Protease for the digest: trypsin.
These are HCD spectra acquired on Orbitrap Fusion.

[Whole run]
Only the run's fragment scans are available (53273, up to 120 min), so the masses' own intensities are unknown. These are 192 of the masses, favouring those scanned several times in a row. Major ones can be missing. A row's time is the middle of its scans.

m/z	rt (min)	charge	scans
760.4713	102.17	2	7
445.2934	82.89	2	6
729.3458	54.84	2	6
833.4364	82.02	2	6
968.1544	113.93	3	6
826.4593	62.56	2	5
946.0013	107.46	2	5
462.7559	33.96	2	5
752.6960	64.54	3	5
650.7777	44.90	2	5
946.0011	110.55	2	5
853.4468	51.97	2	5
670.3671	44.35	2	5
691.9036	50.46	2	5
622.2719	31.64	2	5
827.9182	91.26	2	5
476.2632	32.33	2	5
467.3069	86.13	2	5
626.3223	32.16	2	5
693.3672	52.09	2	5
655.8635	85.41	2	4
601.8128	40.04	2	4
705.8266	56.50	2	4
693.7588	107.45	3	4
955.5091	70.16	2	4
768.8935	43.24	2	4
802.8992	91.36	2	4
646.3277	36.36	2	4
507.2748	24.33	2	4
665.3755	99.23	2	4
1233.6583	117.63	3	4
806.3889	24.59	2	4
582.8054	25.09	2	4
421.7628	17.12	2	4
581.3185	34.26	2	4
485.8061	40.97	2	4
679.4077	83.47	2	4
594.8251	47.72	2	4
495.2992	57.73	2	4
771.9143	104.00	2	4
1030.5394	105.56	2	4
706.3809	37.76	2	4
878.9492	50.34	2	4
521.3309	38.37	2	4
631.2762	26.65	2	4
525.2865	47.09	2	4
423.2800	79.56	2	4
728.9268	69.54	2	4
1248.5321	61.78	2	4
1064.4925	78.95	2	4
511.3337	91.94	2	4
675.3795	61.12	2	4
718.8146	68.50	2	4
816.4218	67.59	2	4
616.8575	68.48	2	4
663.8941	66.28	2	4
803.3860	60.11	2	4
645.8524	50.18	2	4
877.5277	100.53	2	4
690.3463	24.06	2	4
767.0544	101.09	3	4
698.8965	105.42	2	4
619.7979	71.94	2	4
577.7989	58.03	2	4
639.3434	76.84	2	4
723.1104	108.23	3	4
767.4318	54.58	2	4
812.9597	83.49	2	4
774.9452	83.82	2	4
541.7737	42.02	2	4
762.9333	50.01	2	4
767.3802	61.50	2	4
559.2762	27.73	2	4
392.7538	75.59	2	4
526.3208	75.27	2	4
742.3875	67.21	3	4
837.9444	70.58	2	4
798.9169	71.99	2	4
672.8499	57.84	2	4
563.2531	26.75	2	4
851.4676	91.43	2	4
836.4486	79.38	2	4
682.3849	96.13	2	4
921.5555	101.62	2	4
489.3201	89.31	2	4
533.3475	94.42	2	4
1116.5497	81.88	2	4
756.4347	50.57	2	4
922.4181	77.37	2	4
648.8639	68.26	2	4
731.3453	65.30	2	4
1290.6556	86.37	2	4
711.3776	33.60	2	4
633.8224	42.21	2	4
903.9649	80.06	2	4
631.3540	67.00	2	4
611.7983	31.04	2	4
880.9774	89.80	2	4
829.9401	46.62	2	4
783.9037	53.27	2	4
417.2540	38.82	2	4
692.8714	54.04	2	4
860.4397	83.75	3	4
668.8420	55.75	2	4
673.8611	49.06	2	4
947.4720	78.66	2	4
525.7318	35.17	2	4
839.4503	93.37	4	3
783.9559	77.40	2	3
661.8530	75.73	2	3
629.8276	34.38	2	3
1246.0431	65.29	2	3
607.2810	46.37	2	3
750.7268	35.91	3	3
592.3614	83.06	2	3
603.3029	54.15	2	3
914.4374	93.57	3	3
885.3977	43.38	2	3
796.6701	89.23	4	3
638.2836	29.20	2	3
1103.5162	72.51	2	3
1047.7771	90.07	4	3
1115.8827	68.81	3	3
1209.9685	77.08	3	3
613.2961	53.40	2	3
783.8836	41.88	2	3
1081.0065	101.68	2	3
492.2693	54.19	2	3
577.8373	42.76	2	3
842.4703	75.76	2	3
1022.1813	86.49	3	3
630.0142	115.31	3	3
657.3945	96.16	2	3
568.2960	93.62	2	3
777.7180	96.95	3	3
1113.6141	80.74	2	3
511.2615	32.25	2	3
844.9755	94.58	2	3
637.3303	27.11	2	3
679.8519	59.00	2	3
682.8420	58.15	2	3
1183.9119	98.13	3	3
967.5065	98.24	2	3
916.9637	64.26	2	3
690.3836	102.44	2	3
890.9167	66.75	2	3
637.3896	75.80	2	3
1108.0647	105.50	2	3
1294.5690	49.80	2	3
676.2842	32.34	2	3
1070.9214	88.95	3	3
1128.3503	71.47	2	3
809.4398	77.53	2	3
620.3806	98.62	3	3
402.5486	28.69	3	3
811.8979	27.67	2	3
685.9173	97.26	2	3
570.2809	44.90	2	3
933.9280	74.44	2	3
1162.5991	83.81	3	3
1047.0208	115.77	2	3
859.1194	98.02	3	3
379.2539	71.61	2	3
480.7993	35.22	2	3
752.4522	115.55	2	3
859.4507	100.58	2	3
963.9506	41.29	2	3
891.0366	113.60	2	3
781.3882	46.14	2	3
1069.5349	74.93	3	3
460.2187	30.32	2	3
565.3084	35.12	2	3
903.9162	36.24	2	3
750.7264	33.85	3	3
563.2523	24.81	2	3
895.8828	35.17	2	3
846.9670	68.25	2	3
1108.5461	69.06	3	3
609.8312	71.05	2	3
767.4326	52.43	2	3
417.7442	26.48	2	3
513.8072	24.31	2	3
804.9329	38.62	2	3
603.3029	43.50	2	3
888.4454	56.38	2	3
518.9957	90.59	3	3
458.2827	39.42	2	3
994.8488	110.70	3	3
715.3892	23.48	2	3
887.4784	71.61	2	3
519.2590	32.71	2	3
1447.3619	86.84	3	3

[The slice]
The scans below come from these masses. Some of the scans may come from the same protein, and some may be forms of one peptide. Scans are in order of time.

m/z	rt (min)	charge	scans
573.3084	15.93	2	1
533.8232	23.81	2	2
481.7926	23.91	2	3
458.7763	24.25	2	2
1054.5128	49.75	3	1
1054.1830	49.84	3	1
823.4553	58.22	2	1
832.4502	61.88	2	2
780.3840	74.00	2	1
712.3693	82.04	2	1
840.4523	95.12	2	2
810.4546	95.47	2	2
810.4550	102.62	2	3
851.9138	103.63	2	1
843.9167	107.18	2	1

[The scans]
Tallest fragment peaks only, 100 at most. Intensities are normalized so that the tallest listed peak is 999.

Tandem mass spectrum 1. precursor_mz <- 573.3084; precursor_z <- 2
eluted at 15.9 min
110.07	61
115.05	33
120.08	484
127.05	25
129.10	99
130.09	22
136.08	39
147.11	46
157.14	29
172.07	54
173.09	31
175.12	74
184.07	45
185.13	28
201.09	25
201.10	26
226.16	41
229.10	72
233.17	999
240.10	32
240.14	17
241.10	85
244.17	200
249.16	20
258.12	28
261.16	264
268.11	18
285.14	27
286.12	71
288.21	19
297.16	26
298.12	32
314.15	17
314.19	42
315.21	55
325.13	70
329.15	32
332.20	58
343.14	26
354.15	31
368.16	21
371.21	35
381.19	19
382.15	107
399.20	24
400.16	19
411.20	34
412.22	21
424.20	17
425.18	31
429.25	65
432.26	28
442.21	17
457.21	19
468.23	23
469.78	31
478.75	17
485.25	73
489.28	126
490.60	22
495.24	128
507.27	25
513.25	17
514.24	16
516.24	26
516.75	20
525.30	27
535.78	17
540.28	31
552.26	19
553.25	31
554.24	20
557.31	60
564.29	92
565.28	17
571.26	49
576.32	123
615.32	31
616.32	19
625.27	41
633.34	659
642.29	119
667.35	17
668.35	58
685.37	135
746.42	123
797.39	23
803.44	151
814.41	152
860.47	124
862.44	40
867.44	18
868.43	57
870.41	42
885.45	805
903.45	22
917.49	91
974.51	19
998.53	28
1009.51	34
Peak assignments:
- y1, 147.11
- y2, 244.17
- y3, 315.21
- y4, 429.25
- y5, 557.31
- y6, 685.37
- y7, 814.41
- y8, 885.45
- y9, 998.53
- b2, 261.16
- b3, 332.20
- y1-H2O, 129.10
- y1-NH3, 130.09
- y2-H2O, 226.16
- y4-NH3, 412.22
- y5-NH3, 540.28
- y6-NH3, 668.35
- y7-NH3, 797.39
- y8-H2O, 867.44
- y8-NH3, 868.43
- a2, 233.17
- internal IA-CO, 157.14
- internal AE-CO, 173.09
- internal IA, 185.13
- internal AE, 201.09
- internal QNA, 314.15
- internal AEQ, 329.15
- internal QNAP, 411.20
- internal AEQQ, 457.21
- imm F, 120.08
ID: FIAEQQNAPK
How sure: 99%

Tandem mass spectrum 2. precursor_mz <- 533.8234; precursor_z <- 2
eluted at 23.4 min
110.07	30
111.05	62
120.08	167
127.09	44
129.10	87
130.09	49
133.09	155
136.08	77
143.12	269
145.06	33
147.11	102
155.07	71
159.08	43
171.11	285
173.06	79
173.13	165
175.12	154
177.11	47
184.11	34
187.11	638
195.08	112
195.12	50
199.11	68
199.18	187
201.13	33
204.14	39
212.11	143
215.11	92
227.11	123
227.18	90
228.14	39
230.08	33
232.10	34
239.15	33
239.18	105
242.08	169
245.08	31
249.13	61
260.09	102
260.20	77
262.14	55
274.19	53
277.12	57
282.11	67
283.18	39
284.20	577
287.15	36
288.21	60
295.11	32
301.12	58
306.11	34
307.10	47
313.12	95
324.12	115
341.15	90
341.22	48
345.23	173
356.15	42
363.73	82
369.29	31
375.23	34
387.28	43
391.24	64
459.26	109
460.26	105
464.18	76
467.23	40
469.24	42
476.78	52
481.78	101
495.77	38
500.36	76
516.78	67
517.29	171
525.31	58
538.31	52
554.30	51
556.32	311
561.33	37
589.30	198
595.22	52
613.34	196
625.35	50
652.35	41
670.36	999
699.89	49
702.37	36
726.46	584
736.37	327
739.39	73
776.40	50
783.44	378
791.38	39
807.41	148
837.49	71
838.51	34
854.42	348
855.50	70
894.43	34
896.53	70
Peak assignments:
- y1, 147.11
- y2, 204.14
- y5, 459.26
- y6, 556.32
- y7, 613.34
- y8, 670.36
- y9, 783.44
- y10, 896.53
- b2, 171.11
- b3, 284.20
- y1-H2O, 129.10
- y1-NH3, 130.09
- y2-NH3, 187.11
- y6-H2O, 538.31
- y8-H2O, 652.35
- a2, 143.12
- precursor-NH3++, 525.31
- internal LGG, 228.14
- internal LLGG, 341.22
ID: GILLGGPPGTGK
How sure: 99%
Further peaks fit a co-eluting peptide: NPEPELLVR [z=2] - y1 175.12, b2 212.11, y2 274.19, b3 341.15, y3 387.28, y4 500.36, y6 726.46, y7 855.50

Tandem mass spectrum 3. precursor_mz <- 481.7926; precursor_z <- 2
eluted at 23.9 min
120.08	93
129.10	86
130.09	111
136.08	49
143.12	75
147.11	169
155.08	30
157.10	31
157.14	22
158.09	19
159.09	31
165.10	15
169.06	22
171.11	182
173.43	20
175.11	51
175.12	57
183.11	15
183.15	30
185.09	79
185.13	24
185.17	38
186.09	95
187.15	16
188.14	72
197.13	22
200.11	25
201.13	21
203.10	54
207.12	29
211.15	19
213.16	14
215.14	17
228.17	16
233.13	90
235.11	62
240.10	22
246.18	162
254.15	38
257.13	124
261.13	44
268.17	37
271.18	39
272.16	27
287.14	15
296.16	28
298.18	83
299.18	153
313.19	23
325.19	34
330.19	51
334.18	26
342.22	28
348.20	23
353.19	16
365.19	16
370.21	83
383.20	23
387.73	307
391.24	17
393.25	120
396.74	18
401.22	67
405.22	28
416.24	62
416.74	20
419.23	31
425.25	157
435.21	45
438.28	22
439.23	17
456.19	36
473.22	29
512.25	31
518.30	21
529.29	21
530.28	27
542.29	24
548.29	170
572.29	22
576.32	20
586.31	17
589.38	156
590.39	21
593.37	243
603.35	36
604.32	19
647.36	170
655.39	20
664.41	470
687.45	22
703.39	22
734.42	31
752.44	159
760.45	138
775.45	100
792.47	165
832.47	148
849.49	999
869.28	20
Peak assignments:
- y1, 147.11
- y2, 246.18
- y3, 393.25
- y5, 593.37
- y6, 664.41
- y7, 792.47
- y7++, 396.74
- y8, 849.49
- y8++, 425.25
- b2, 171.11
- b3, 299.18
- b4, 370.21
- y1-H2O, 129.10
- y1-NH3, 130.09
- y2-H2O, 228.17
- y7-NH3, 775.45
- y7-H2O++, 387.73
- y8-NH3, 832.47
- y8-H2O++, 416.24
- y8-NH3++, 416.74
- b4-NH3, 353.19
- a2, 143.12
- a3, 271.18
- a4, 342.22
- internal AI-CO, 157.14
- internal GQ-CO, 158.09
- internal IS-H2O, 183.11
- internal AI, 185.13
- internal GQ, 186.09
- internal QA, 200.11
- internal IS, 201.13
- internal SF-CO, 207.12
- internal SF, 235.11
- internal AIS-H2O, 254.15
- internal GQA, 257.13
- internal AIS, 272.16
- internal QAI, 313.19
- internal ISF-H2O, 330.19
- internal SFV, 334.18
- internal ISF, 348.20
- internal AISF, 419.23
- imm F, 120.08
ID: IGQAISFVK
How sure: 99%

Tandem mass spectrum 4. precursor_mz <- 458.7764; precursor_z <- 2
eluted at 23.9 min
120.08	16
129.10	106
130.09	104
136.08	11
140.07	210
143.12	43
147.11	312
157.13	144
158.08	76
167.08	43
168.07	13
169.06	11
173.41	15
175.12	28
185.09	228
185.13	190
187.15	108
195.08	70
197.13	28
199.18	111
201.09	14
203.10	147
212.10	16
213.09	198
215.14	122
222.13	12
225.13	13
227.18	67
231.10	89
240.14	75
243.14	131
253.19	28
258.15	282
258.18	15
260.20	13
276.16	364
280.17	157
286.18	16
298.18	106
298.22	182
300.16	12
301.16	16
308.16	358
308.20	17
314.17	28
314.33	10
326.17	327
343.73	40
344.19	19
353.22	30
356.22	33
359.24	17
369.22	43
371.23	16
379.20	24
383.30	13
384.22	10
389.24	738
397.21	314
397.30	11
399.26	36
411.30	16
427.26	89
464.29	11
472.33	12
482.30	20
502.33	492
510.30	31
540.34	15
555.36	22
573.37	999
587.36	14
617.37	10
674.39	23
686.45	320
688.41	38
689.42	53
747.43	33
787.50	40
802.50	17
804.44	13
Peak assignments:
- y1, 147.11
- y2, 276.16
- y3, 389.24
- y4, 502.33
- y5, 573.37
- y6, 686.45
- y6++, 343.73
- y7, 787.50
- b2, 231.10
- b3, 344.19
- y1-H2O, 129.10
- y1-NH3, 130.09
- y2-H2O, 258.15
- y3-H2O, 371.23
- y5-H2O, 555.36
- b2-H2O, 213.09
- b3-H2O, 326.17
- b4-H2O, 397.21
- b5-H2O, 510.30
- a2, 203.10
- internal IA-CO, 157.13
- internal IA, 185.13
- internal TI-CO, 187.15
- internal TI-H2O, 197.13
- internal IL-CO, 199.18
- internal TI, 215.14
- internal LE-H2O, 225.13
- internal IL, 227.18
- internal LE, 243.14
- internal TIA, 286.18
- internal IAI, 298.22
- internal ILE, 356.22
- internal TIAI, 399.26
- internal IAIL, 411.30
- internal AILE, 427.26
ID: ETIAILEK
How sure: 99%

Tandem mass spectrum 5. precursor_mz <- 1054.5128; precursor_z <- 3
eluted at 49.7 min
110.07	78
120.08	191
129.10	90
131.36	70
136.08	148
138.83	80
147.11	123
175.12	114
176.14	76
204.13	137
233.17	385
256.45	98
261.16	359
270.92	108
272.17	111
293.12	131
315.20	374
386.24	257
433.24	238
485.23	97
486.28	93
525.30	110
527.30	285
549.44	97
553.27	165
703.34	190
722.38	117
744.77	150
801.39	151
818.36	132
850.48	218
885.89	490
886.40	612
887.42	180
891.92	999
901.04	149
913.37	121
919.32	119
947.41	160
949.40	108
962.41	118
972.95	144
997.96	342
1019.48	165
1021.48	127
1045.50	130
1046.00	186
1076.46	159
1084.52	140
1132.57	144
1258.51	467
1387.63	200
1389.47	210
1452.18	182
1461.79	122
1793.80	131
Peak assignments:
- y1, 147.11
- y2, 204.13
- y4, 433.24
- y9, 1019.48
- y10, 1132.57
- y15++, 801.39
- b2, 261.16
- b4, 553.27
- y1-H2O, 129.10
- y8-NH3, 887.42
- a2, 233.17
- internal LDQQ, 485.23
- imm H, 110.07
- imm F, 120.08
- imm Y, 136.08
ID: FLYEVTQIHDQGQGPNNSLDQQSQTQGK picked at isotope +1
How sure: 35%
Next best: FLYEVTQIHDQGQGPN[Deamidated]NSLDQQSQTQGK 15%; FLYEVTQIHDQGQ[Deamidated]GPNNSLDQQSQTQGK 10%; FLYEVTQIHDQGQGPNN[Deamidated]SLDQQSQTQGK 10%; none of these 30%
A deamidated peptide is hard to tell from a heavier isotope of the unmodified one.

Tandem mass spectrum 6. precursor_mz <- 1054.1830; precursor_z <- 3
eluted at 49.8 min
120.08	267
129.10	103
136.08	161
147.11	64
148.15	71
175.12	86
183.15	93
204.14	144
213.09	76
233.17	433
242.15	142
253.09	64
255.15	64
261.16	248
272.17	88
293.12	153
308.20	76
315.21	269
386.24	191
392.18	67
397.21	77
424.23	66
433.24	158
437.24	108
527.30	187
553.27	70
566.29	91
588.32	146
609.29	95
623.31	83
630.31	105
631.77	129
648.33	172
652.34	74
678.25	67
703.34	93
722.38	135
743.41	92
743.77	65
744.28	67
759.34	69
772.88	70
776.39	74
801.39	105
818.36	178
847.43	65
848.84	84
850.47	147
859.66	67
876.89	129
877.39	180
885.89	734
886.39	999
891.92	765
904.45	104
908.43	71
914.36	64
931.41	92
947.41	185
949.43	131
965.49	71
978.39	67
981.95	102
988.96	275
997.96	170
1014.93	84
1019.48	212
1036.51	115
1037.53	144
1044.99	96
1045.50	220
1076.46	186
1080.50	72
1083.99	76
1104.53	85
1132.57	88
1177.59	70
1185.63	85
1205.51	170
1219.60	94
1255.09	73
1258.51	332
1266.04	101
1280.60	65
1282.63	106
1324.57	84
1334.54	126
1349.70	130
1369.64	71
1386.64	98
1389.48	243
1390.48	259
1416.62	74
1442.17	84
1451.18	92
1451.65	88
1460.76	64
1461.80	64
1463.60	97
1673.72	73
Peak assignments:
- y1, 147.11
- y2, 204.14
- y4, 433.24
- y6, 648.33
- y7, 776.39
- y8, 904.45
- y9, 1019.48
- y10, 1132.57
- y11, 1219.60
- y14++, 772.88
- y15++, 801.39
- y20++, 1083.99
- y23++, 1255.09
- b2, 261.16
- b3, 424.23
- b4, 553.27
- b5, 652.34
- b9++, 566.29
- y1-H2O, 129.10
- y6-H2O, 630.31
- y18-NH3++, 949.43
- y26-NH3++, 1442.17
- a2, 233.17
- internal YEV, 392.18
- imm F, 120.08
- imm Y, 136.08
ID: FLYEVTQIHDQGQGPNNSLDQQSQTQGK
How sure: 99%

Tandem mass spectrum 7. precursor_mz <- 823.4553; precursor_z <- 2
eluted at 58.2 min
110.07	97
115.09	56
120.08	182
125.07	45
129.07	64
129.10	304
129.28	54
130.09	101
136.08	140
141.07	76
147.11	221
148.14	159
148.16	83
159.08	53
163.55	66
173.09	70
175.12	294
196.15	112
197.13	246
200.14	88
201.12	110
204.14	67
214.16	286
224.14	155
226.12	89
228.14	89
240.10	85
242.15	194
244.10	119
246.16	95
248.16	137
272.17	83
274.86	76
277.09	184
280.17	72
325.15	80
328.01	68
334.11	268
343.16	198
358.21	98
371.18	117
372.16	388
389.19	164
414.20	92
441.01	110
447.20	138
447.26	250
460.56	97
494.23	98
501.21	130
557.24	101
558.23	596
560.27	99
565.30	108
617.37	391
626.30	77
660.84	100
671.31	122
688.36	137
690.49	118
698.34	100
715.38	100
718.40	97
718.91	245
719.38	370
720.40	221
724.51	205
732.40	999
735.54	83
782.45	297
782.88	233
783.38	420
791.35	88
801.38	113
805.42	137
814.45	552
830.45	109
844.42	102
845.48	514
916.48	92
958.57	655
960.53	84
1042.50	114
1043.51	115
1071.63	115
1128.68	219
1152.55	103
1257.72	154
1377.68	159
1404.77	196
Peak assignments:
- y1, 147.11
- y2, 248.16
- y4, 447.26
- y6, 617.37
- y7, 732.40
- y8, 845.48
- y9, 958.57
- y11, 1128.68
- y12, 1257.72
- b2, 242.15
- b3, 389.19
- y1-H2O, 129.10
- y1-NH3, 130.09
- y3-H2O, 358.21
- b2-H2O, 224.14
- b3-H2O, 371.18
- b3-NH3, 372.16
- b4-NH3, 501.21
- b5-H2O, 557.24
- b5-NH3, 558.23
- b6-NH3, 671.31
- a2, 214.16
- precursor-H2O++, 814.45
- internal M[Oxidation]E, 277.09
- internal M[Oxidation]EG, 334.11
- internal IM[Oxidation]EG, 447.20
ID: QIM[Oxidation]EGILIN[Deamidated]GIAQTK
How sure: 99%

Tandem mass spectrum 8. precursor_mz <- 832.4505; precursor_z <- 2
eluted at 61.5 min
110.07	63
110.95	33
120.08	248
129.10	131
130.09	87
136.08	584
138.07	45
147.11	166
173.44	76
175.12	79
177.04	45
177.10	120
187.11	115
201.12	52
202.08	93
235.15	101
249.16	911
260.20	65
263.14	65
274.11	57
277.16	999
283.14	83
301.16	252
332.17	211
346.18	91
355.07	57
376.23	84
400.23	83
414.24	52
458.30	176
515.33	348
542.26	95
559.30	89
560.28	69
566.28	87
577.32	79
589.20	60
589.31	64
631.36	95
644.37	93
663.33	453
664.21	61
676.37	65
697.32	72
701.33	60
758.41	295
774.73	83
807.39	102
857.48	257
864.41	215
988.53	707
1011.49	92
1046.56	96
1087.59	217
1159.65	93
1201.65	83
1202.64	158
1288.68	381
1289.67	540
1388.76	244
Peak assignments:
- y1, 147.11
- y2, 260.20
- y4, 458.30
- y5, 515.33
- y6, 644.37
- y7, 758.41
- y8, 857.48
- y9, 988.53
- y10, 1087.59
- y11, 1201.65
- y12, 1288.68
- b2, 277.16
- b3, 376.23
- b6, 676.37
- y1-H2O, 129.10
- y1-NH3, 130.09
- b5-H2O, 559.30
- b5-NH3, 560.28
- a2, 249.16
- internal VS, 187.11
- internal SN, 202.08
- internal YV-CO, 235.15
- internal YV, 263.14
- internal VSN-H2O, 283.14
- internal VSN, 301.16
- internal VSNV, 400.23
- imm Y, 136.08
- y12 iso1, 1289.67
ID: LYVSNVMVNEGPTLK
How sure: 99%

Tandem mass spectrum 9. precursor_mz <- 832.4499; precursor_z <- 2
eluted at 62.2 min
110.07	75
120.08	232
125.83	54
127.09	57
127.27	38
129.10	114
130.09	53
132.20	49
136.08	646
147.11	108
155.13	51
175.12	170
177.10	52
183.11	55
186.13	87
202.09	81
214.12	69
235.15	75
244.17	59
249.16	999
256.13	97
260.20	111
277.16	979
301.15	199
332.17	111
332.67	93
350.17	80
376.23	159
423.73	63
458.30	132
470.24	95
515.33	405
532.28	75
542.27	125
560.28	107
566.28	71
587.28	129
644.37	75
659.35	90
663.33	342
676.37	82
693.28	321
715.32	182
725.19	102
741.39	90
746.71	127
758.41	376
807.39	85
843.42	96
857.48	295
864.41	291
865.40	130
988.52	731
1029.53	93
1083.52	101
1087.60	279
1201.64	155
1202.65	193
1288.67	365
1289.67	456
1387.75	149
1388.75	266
The same precursor as scan 8. The peaks in common include that scan's y5, y6, y7, y8, y9, y10, y11 and y12.
Peak assignments:
- y1, 147.11
- y2, 260.20
- y4, 458.30
- y5, 515.33
- y6, 644.37
- y7, 758.41
- y8, 857.48
- y9, 988.52
- y10, 1087.60
- y11, 1201.64
- y12, 1288.67
- y13, 1387.75
- b2, 277.16
- b3, 376.23
- b6, 676.37
- y1-H2O, 129.10
- y1-NH3, 130.09
- y7-NH3, 741.39
- b5-NH3, 560.28
- b6-NH3, 659.35
- a2, 249.16
- internal NV-CO, 186.13
- internal SN, 202.09
- internal NV, 214.12
- internal GPT, 256.13
- internal VSN, 301.15
- imm Y, 136.08
- y11 iso1, 1202.65
- y12 iso1, 1289.67
ID: LYVSNVMVNEGPTLK
How sure: 99%

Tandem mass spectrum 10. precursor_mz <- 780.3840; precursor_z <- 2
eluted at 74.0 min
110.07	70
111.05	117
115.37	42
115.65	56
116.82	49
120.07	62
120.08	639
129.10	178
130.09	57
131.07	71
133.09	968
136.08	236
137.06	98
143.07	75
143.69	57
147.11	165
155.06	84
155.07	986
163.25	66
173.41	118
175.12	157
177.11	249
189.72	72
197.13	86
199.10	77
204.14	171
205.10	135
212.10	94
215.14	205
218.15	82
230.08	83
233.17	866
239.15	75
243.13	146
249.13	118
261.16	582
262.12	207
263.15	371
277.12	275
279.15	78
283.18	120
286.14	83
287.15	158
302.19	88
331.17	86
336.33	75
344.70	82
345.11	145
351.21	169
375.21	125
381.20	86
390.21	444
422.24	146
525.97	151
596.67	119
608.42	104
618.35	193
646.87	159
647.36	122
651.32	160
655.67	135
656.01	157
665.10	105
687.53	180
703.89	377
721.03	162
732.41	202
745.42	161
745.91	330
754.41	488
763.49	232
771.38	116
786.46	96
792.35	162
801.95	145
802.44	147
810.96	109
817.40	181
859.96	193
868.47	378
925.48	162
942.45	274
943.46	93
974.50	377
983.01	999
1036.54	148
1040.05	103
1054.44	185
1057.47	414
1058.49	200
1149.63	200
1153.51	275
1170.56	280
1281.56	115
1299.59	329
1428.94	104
Peak assignments:
- y1, 147.11
- y2, 204.14
- y3, 351.21
- y4, 422.24
- y6, 651.32
- y8, 942.45
- y9, 1057.47
- y10, 1170.56
- y11, 1299.59
- b2, 261.16
- b3, 390.21
- y1-H2O, 129.10
- y1-NH3, 130.09
- y10-NH3, 1153.51
- y11-H2O, 1281.56
- a2, 233.17
- precursor-H2O++, 771.38
- imm F, 120.08
- imm Y, 136.08
ID: IFEIDYQNDAFGK
How sure: 99%

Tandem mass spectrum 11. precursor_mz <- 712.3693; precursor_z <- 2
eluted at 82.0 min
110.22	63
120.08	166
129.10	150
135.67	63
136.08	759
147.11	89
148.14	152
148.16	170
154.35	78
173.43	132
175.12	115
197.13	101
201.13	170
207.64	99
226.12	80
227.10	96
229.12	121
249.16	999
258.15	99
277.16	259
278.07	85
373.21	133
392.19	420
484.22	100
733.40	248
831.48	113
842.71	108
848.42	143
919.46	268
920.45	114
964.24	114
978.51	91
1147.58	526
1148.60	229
Peak assignments:
- y1, 147.11
- y6, 733.40
- y7, 848.42
- y8, 919.46
- y10, 1147.58
- b2, 277.16
- b3, 392.19
- y1-H2O, 129.10
- y2-H2O, 258.15
- a2, 249.16
- internal ID-CO, 201.13
- internal ID, 229.12
- imm Y, 136.08
ID: YIDLADGWTIEK
How sure: 99%

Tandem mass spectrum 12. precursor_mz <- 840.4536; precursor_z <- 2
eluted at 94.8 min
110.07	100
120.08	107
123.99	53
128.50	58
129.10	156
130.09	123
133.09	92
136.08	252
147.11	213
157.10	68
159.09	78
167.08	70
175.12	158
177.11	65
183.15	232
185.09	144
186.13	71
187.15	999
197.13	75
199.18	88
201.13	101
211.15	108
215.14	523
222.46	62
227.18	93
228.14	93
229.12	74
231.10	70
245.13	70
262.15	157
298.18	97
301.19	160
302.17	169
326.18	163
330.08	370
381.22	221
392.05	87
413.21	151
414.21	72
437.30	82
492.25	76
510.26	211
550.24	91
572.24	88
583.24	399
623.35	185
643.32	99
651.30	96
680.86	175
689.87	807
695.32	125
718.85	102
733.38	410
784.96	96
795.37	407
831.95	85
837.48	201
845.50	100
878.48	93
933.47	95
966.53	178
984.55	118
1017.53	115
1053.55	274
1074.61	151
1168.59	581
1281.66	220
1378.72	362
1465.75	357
Peak assignments:
- y1, 147.11
- y3, 381.22
- y4, 510.26
- y5, 623.35
- y7, 837.48
- y8, 966.53
- y9, 1053.55
- y10, 1168.59
- y11, 1281.66
- y12, 1378.72
- y12++, 689.87
- y13, 1465.75
- y13++, 733.38
- b2, 215.14
- b3, 302.17
- y1-H2O, 129.10
- y1-NH3, 130.09
- y4-H2O, 492.25
- y12-H2O++, 680.86
- b2-H2O, 197.13
- a2, 187.15
- precursor-NH3++, 831.95
- internal SP-CO, 157.10
- internal SP-H2O, 167.08
- internal PL-CO, 183.15
- internal SP, 185.09
- internal II-CO, 199.18
- internal IS, 201.13
- internal PL, 211.15
- internal II, 227.18
- internal LD, 229.12
- internal ET, 231.10
- internal ISP, 298.18
- internal PLD, 326.18
- internal SPLD, 413.21
- imm F, 120.08
ID: TISPLDSETIIESFK
How sure: 99%

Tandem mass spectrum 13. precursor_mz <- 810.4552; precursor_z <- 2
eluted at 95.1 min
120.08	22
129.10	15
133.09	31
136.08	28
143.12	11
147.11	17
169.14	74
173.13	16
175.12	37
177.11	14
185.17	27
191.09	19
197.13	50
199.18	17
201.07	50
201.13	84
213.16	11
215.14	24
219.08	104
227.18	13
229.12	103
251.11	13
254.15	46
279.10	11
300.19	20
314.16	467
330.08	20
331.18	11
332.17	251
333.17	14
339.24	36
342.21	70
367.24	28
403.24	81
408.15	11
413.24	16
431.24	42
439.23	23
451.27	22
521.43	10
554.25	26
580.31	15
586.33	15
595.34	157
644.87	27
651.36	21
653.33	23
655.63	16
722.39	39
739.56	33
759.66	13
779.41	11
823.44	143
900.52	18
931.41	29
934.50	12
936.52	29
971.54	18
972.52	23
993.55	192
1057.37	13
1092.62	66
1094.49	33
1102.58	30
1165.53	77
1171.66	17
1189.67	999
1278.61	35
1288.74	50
Peak assignments:
- y1, 175.12
- y3, 451.27
- y4, 580.31
- y5, 651.36
- y6, 722.39
- y7, 823.44
- y8, 936.52
- y9, 993.55
- y10, 1092.62
- y11, 1189.67
- y11++, 595.34
- y12, 1288.74
- y12++, 644.87
- b2, 219.08
- b3, 332.17
- b4, 431.24
- y11-H2O, 1171.66
- y11-H2O++, 586.33
- b2-H2O, 201.07
- b3-H2O, 314.16
- a2, 191.09
- a4, 403.24
- internal VP-CO, 169.14
- internal SI-CO, 173.13
- internal IV-CO, 185.17
- internal VP, 197.13
- internal SI, 201.13
- internal IV, 213.16
- internal IT, 215.14
- internal PVG, 254.15
- internal SIV, 300.19
- internal PVGI, 367.24
- imm Y, 136.08
ID: MSIVPVGITAAEYLR
How sure: 99%

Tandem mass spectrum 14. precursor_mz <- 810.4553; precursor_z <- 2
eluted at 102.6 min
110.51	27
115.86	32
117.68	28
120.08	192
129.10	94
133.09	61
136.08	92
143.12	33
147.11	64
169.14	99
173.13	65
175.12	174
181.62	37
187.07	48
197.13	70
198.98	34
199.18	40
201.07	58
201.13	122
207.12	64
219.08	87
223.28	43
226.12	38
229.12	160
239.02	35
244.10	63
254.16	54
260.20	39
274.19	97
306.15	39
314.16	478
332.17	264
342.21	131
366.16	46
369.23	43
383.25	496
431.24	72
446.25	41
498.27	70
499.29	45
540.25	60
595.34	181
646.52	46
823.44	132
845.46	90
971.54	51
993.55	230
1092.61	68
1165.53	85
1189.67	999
Same precursor as scan 13, but 8 min later. The peaks in common include that scan's b3, b4, y1, y7, y9, y10, y11 and y11++.
Peak assignments:
- y1, 175.12
- y7, 823.44
- y9, 993.55
- y10, 1092.61
- y11, 1189.67
- y11++, 595.34
- b2, 219.08
- b3, 332.17
- b4, 431.24
- b2-H2O, 201.07
- b3-H2O, 314.16
- internal VP-CO, 169.14
- internal SI-CO, 173.13
- internal VP, 197.13
- internal SI, 201.13
- imm Y, 136.08
ID: MSIVPVGITAAEYLR
How sure: 99%

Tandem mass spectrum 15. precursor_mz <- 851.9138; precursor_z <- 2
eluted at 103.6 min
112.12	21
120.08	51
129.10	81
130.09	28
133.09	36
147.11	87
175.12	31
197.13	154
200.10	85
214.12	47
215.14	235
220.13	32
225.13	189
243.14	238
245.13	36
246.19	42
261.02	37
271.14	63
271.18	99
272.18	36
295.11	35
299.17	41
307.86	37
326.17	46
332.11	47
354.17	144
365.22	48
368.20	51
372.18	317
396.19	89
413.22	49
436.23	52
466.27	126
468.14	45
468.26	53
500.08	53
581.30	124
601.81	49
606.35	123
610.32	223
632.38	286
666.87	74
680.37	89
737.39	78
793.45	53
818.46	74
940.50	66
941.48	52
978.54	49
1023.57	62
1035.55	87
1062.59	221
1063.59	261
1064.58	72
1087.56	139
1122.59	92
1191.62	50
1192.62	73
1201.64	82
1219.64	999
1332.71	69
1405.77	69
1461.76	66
Peak assignments:
- y1, 147.11
- y2, 246.19
- y4, 466.27
- y5, 581.30
- y6, 680.37
- y7, 793.45
- y8, 940.50
- y9, 1087.56
- y1-H2O, 129.10
- y1-NH3, 130.09
- y9-CH4SO, 1023.57
- imm F, 120.08
ID: GNDDTLFM[Oxidation]LVDGYVK
How sure: 90%
Further peaks fit a co-eluting peptide: EIELPSGQLMGLFNR [z=2] - y1 175.12, b2 243.14, b3 372.18, y3 436.23, y5 606.35, y6 737.39, y9 1035.55, y10 1122.59, y11 1219.64, y13 1461.76

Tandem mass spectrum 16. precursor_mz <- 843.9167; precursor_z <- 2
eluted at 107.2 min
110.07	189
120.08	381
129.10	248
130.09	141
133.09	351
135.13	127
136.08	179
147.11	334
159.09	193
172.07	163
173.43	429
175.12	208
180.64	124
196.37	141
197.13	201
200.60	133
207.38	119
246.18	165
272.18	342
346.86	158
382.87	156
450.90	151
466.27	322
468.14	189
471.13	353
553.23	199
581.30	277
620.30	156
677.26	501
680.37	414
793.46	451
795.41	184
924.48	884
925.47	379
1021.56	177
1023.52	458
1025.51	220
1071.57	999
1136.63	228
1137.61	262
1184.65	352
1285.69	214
Compared with scan 15, this peptide measures about 15.99 Da lighter. Shared peaks include that scan's y1, y2, y4, y5, y6 and y7. Shifted by that mass: scan 15's y8 to 924.48, y9 to 1071.57.
Peak assignments:
- y1, 147.11
- y2, 246.18
- y4, 466.27
- y5, 581.30
- y6, 680.37
- y7, 793.46
- y8, 924.48
- y9, 1071.57
- y10, 1184.65
- y11, 1285.69
- b2, 172.07
- y1-H2O, 129.10
- y1-NH3, 130.09
- imm F, 120.08
- imm Y, 136.08
ID: GNDDTLFMLVDGYVK
How sure: 99%

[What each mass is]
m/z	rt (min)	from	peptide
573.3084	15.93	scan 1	FIAEQQNAPK
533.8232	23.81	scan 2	GILLGGPPGTGK
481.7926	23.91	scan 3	IGQAISFVK
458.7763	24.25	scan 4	ETIAILEK
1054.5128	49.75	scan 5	FLYEVTQIHDQGQGPNNSLDQQSQTQGK picked at isotope +1 (only a guess)
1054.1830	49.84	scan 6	FLYEVTQIHDQGQGPNNSLDQQSQTQGK
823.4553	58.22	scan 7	QIM[Oxidation]EGILIN[Deamidated]GIAQTK
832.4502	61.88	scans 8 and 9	LYVSNVMVNEGPTLK
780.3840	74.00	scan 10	IFEIDYQNDAFGK
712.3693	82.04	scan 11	YIDLADGWTIEK
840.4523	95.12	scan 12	TISPLDSETIIESFK
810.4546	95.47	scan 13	MSIVPVGITAAEYLR
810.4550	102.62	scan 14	MSIVPVGITAAEYLR
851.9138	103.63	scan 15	GNDDTLFM[Oxidation]LVDGYVK
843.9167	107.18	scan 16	GNDDTLFMLVDGYVK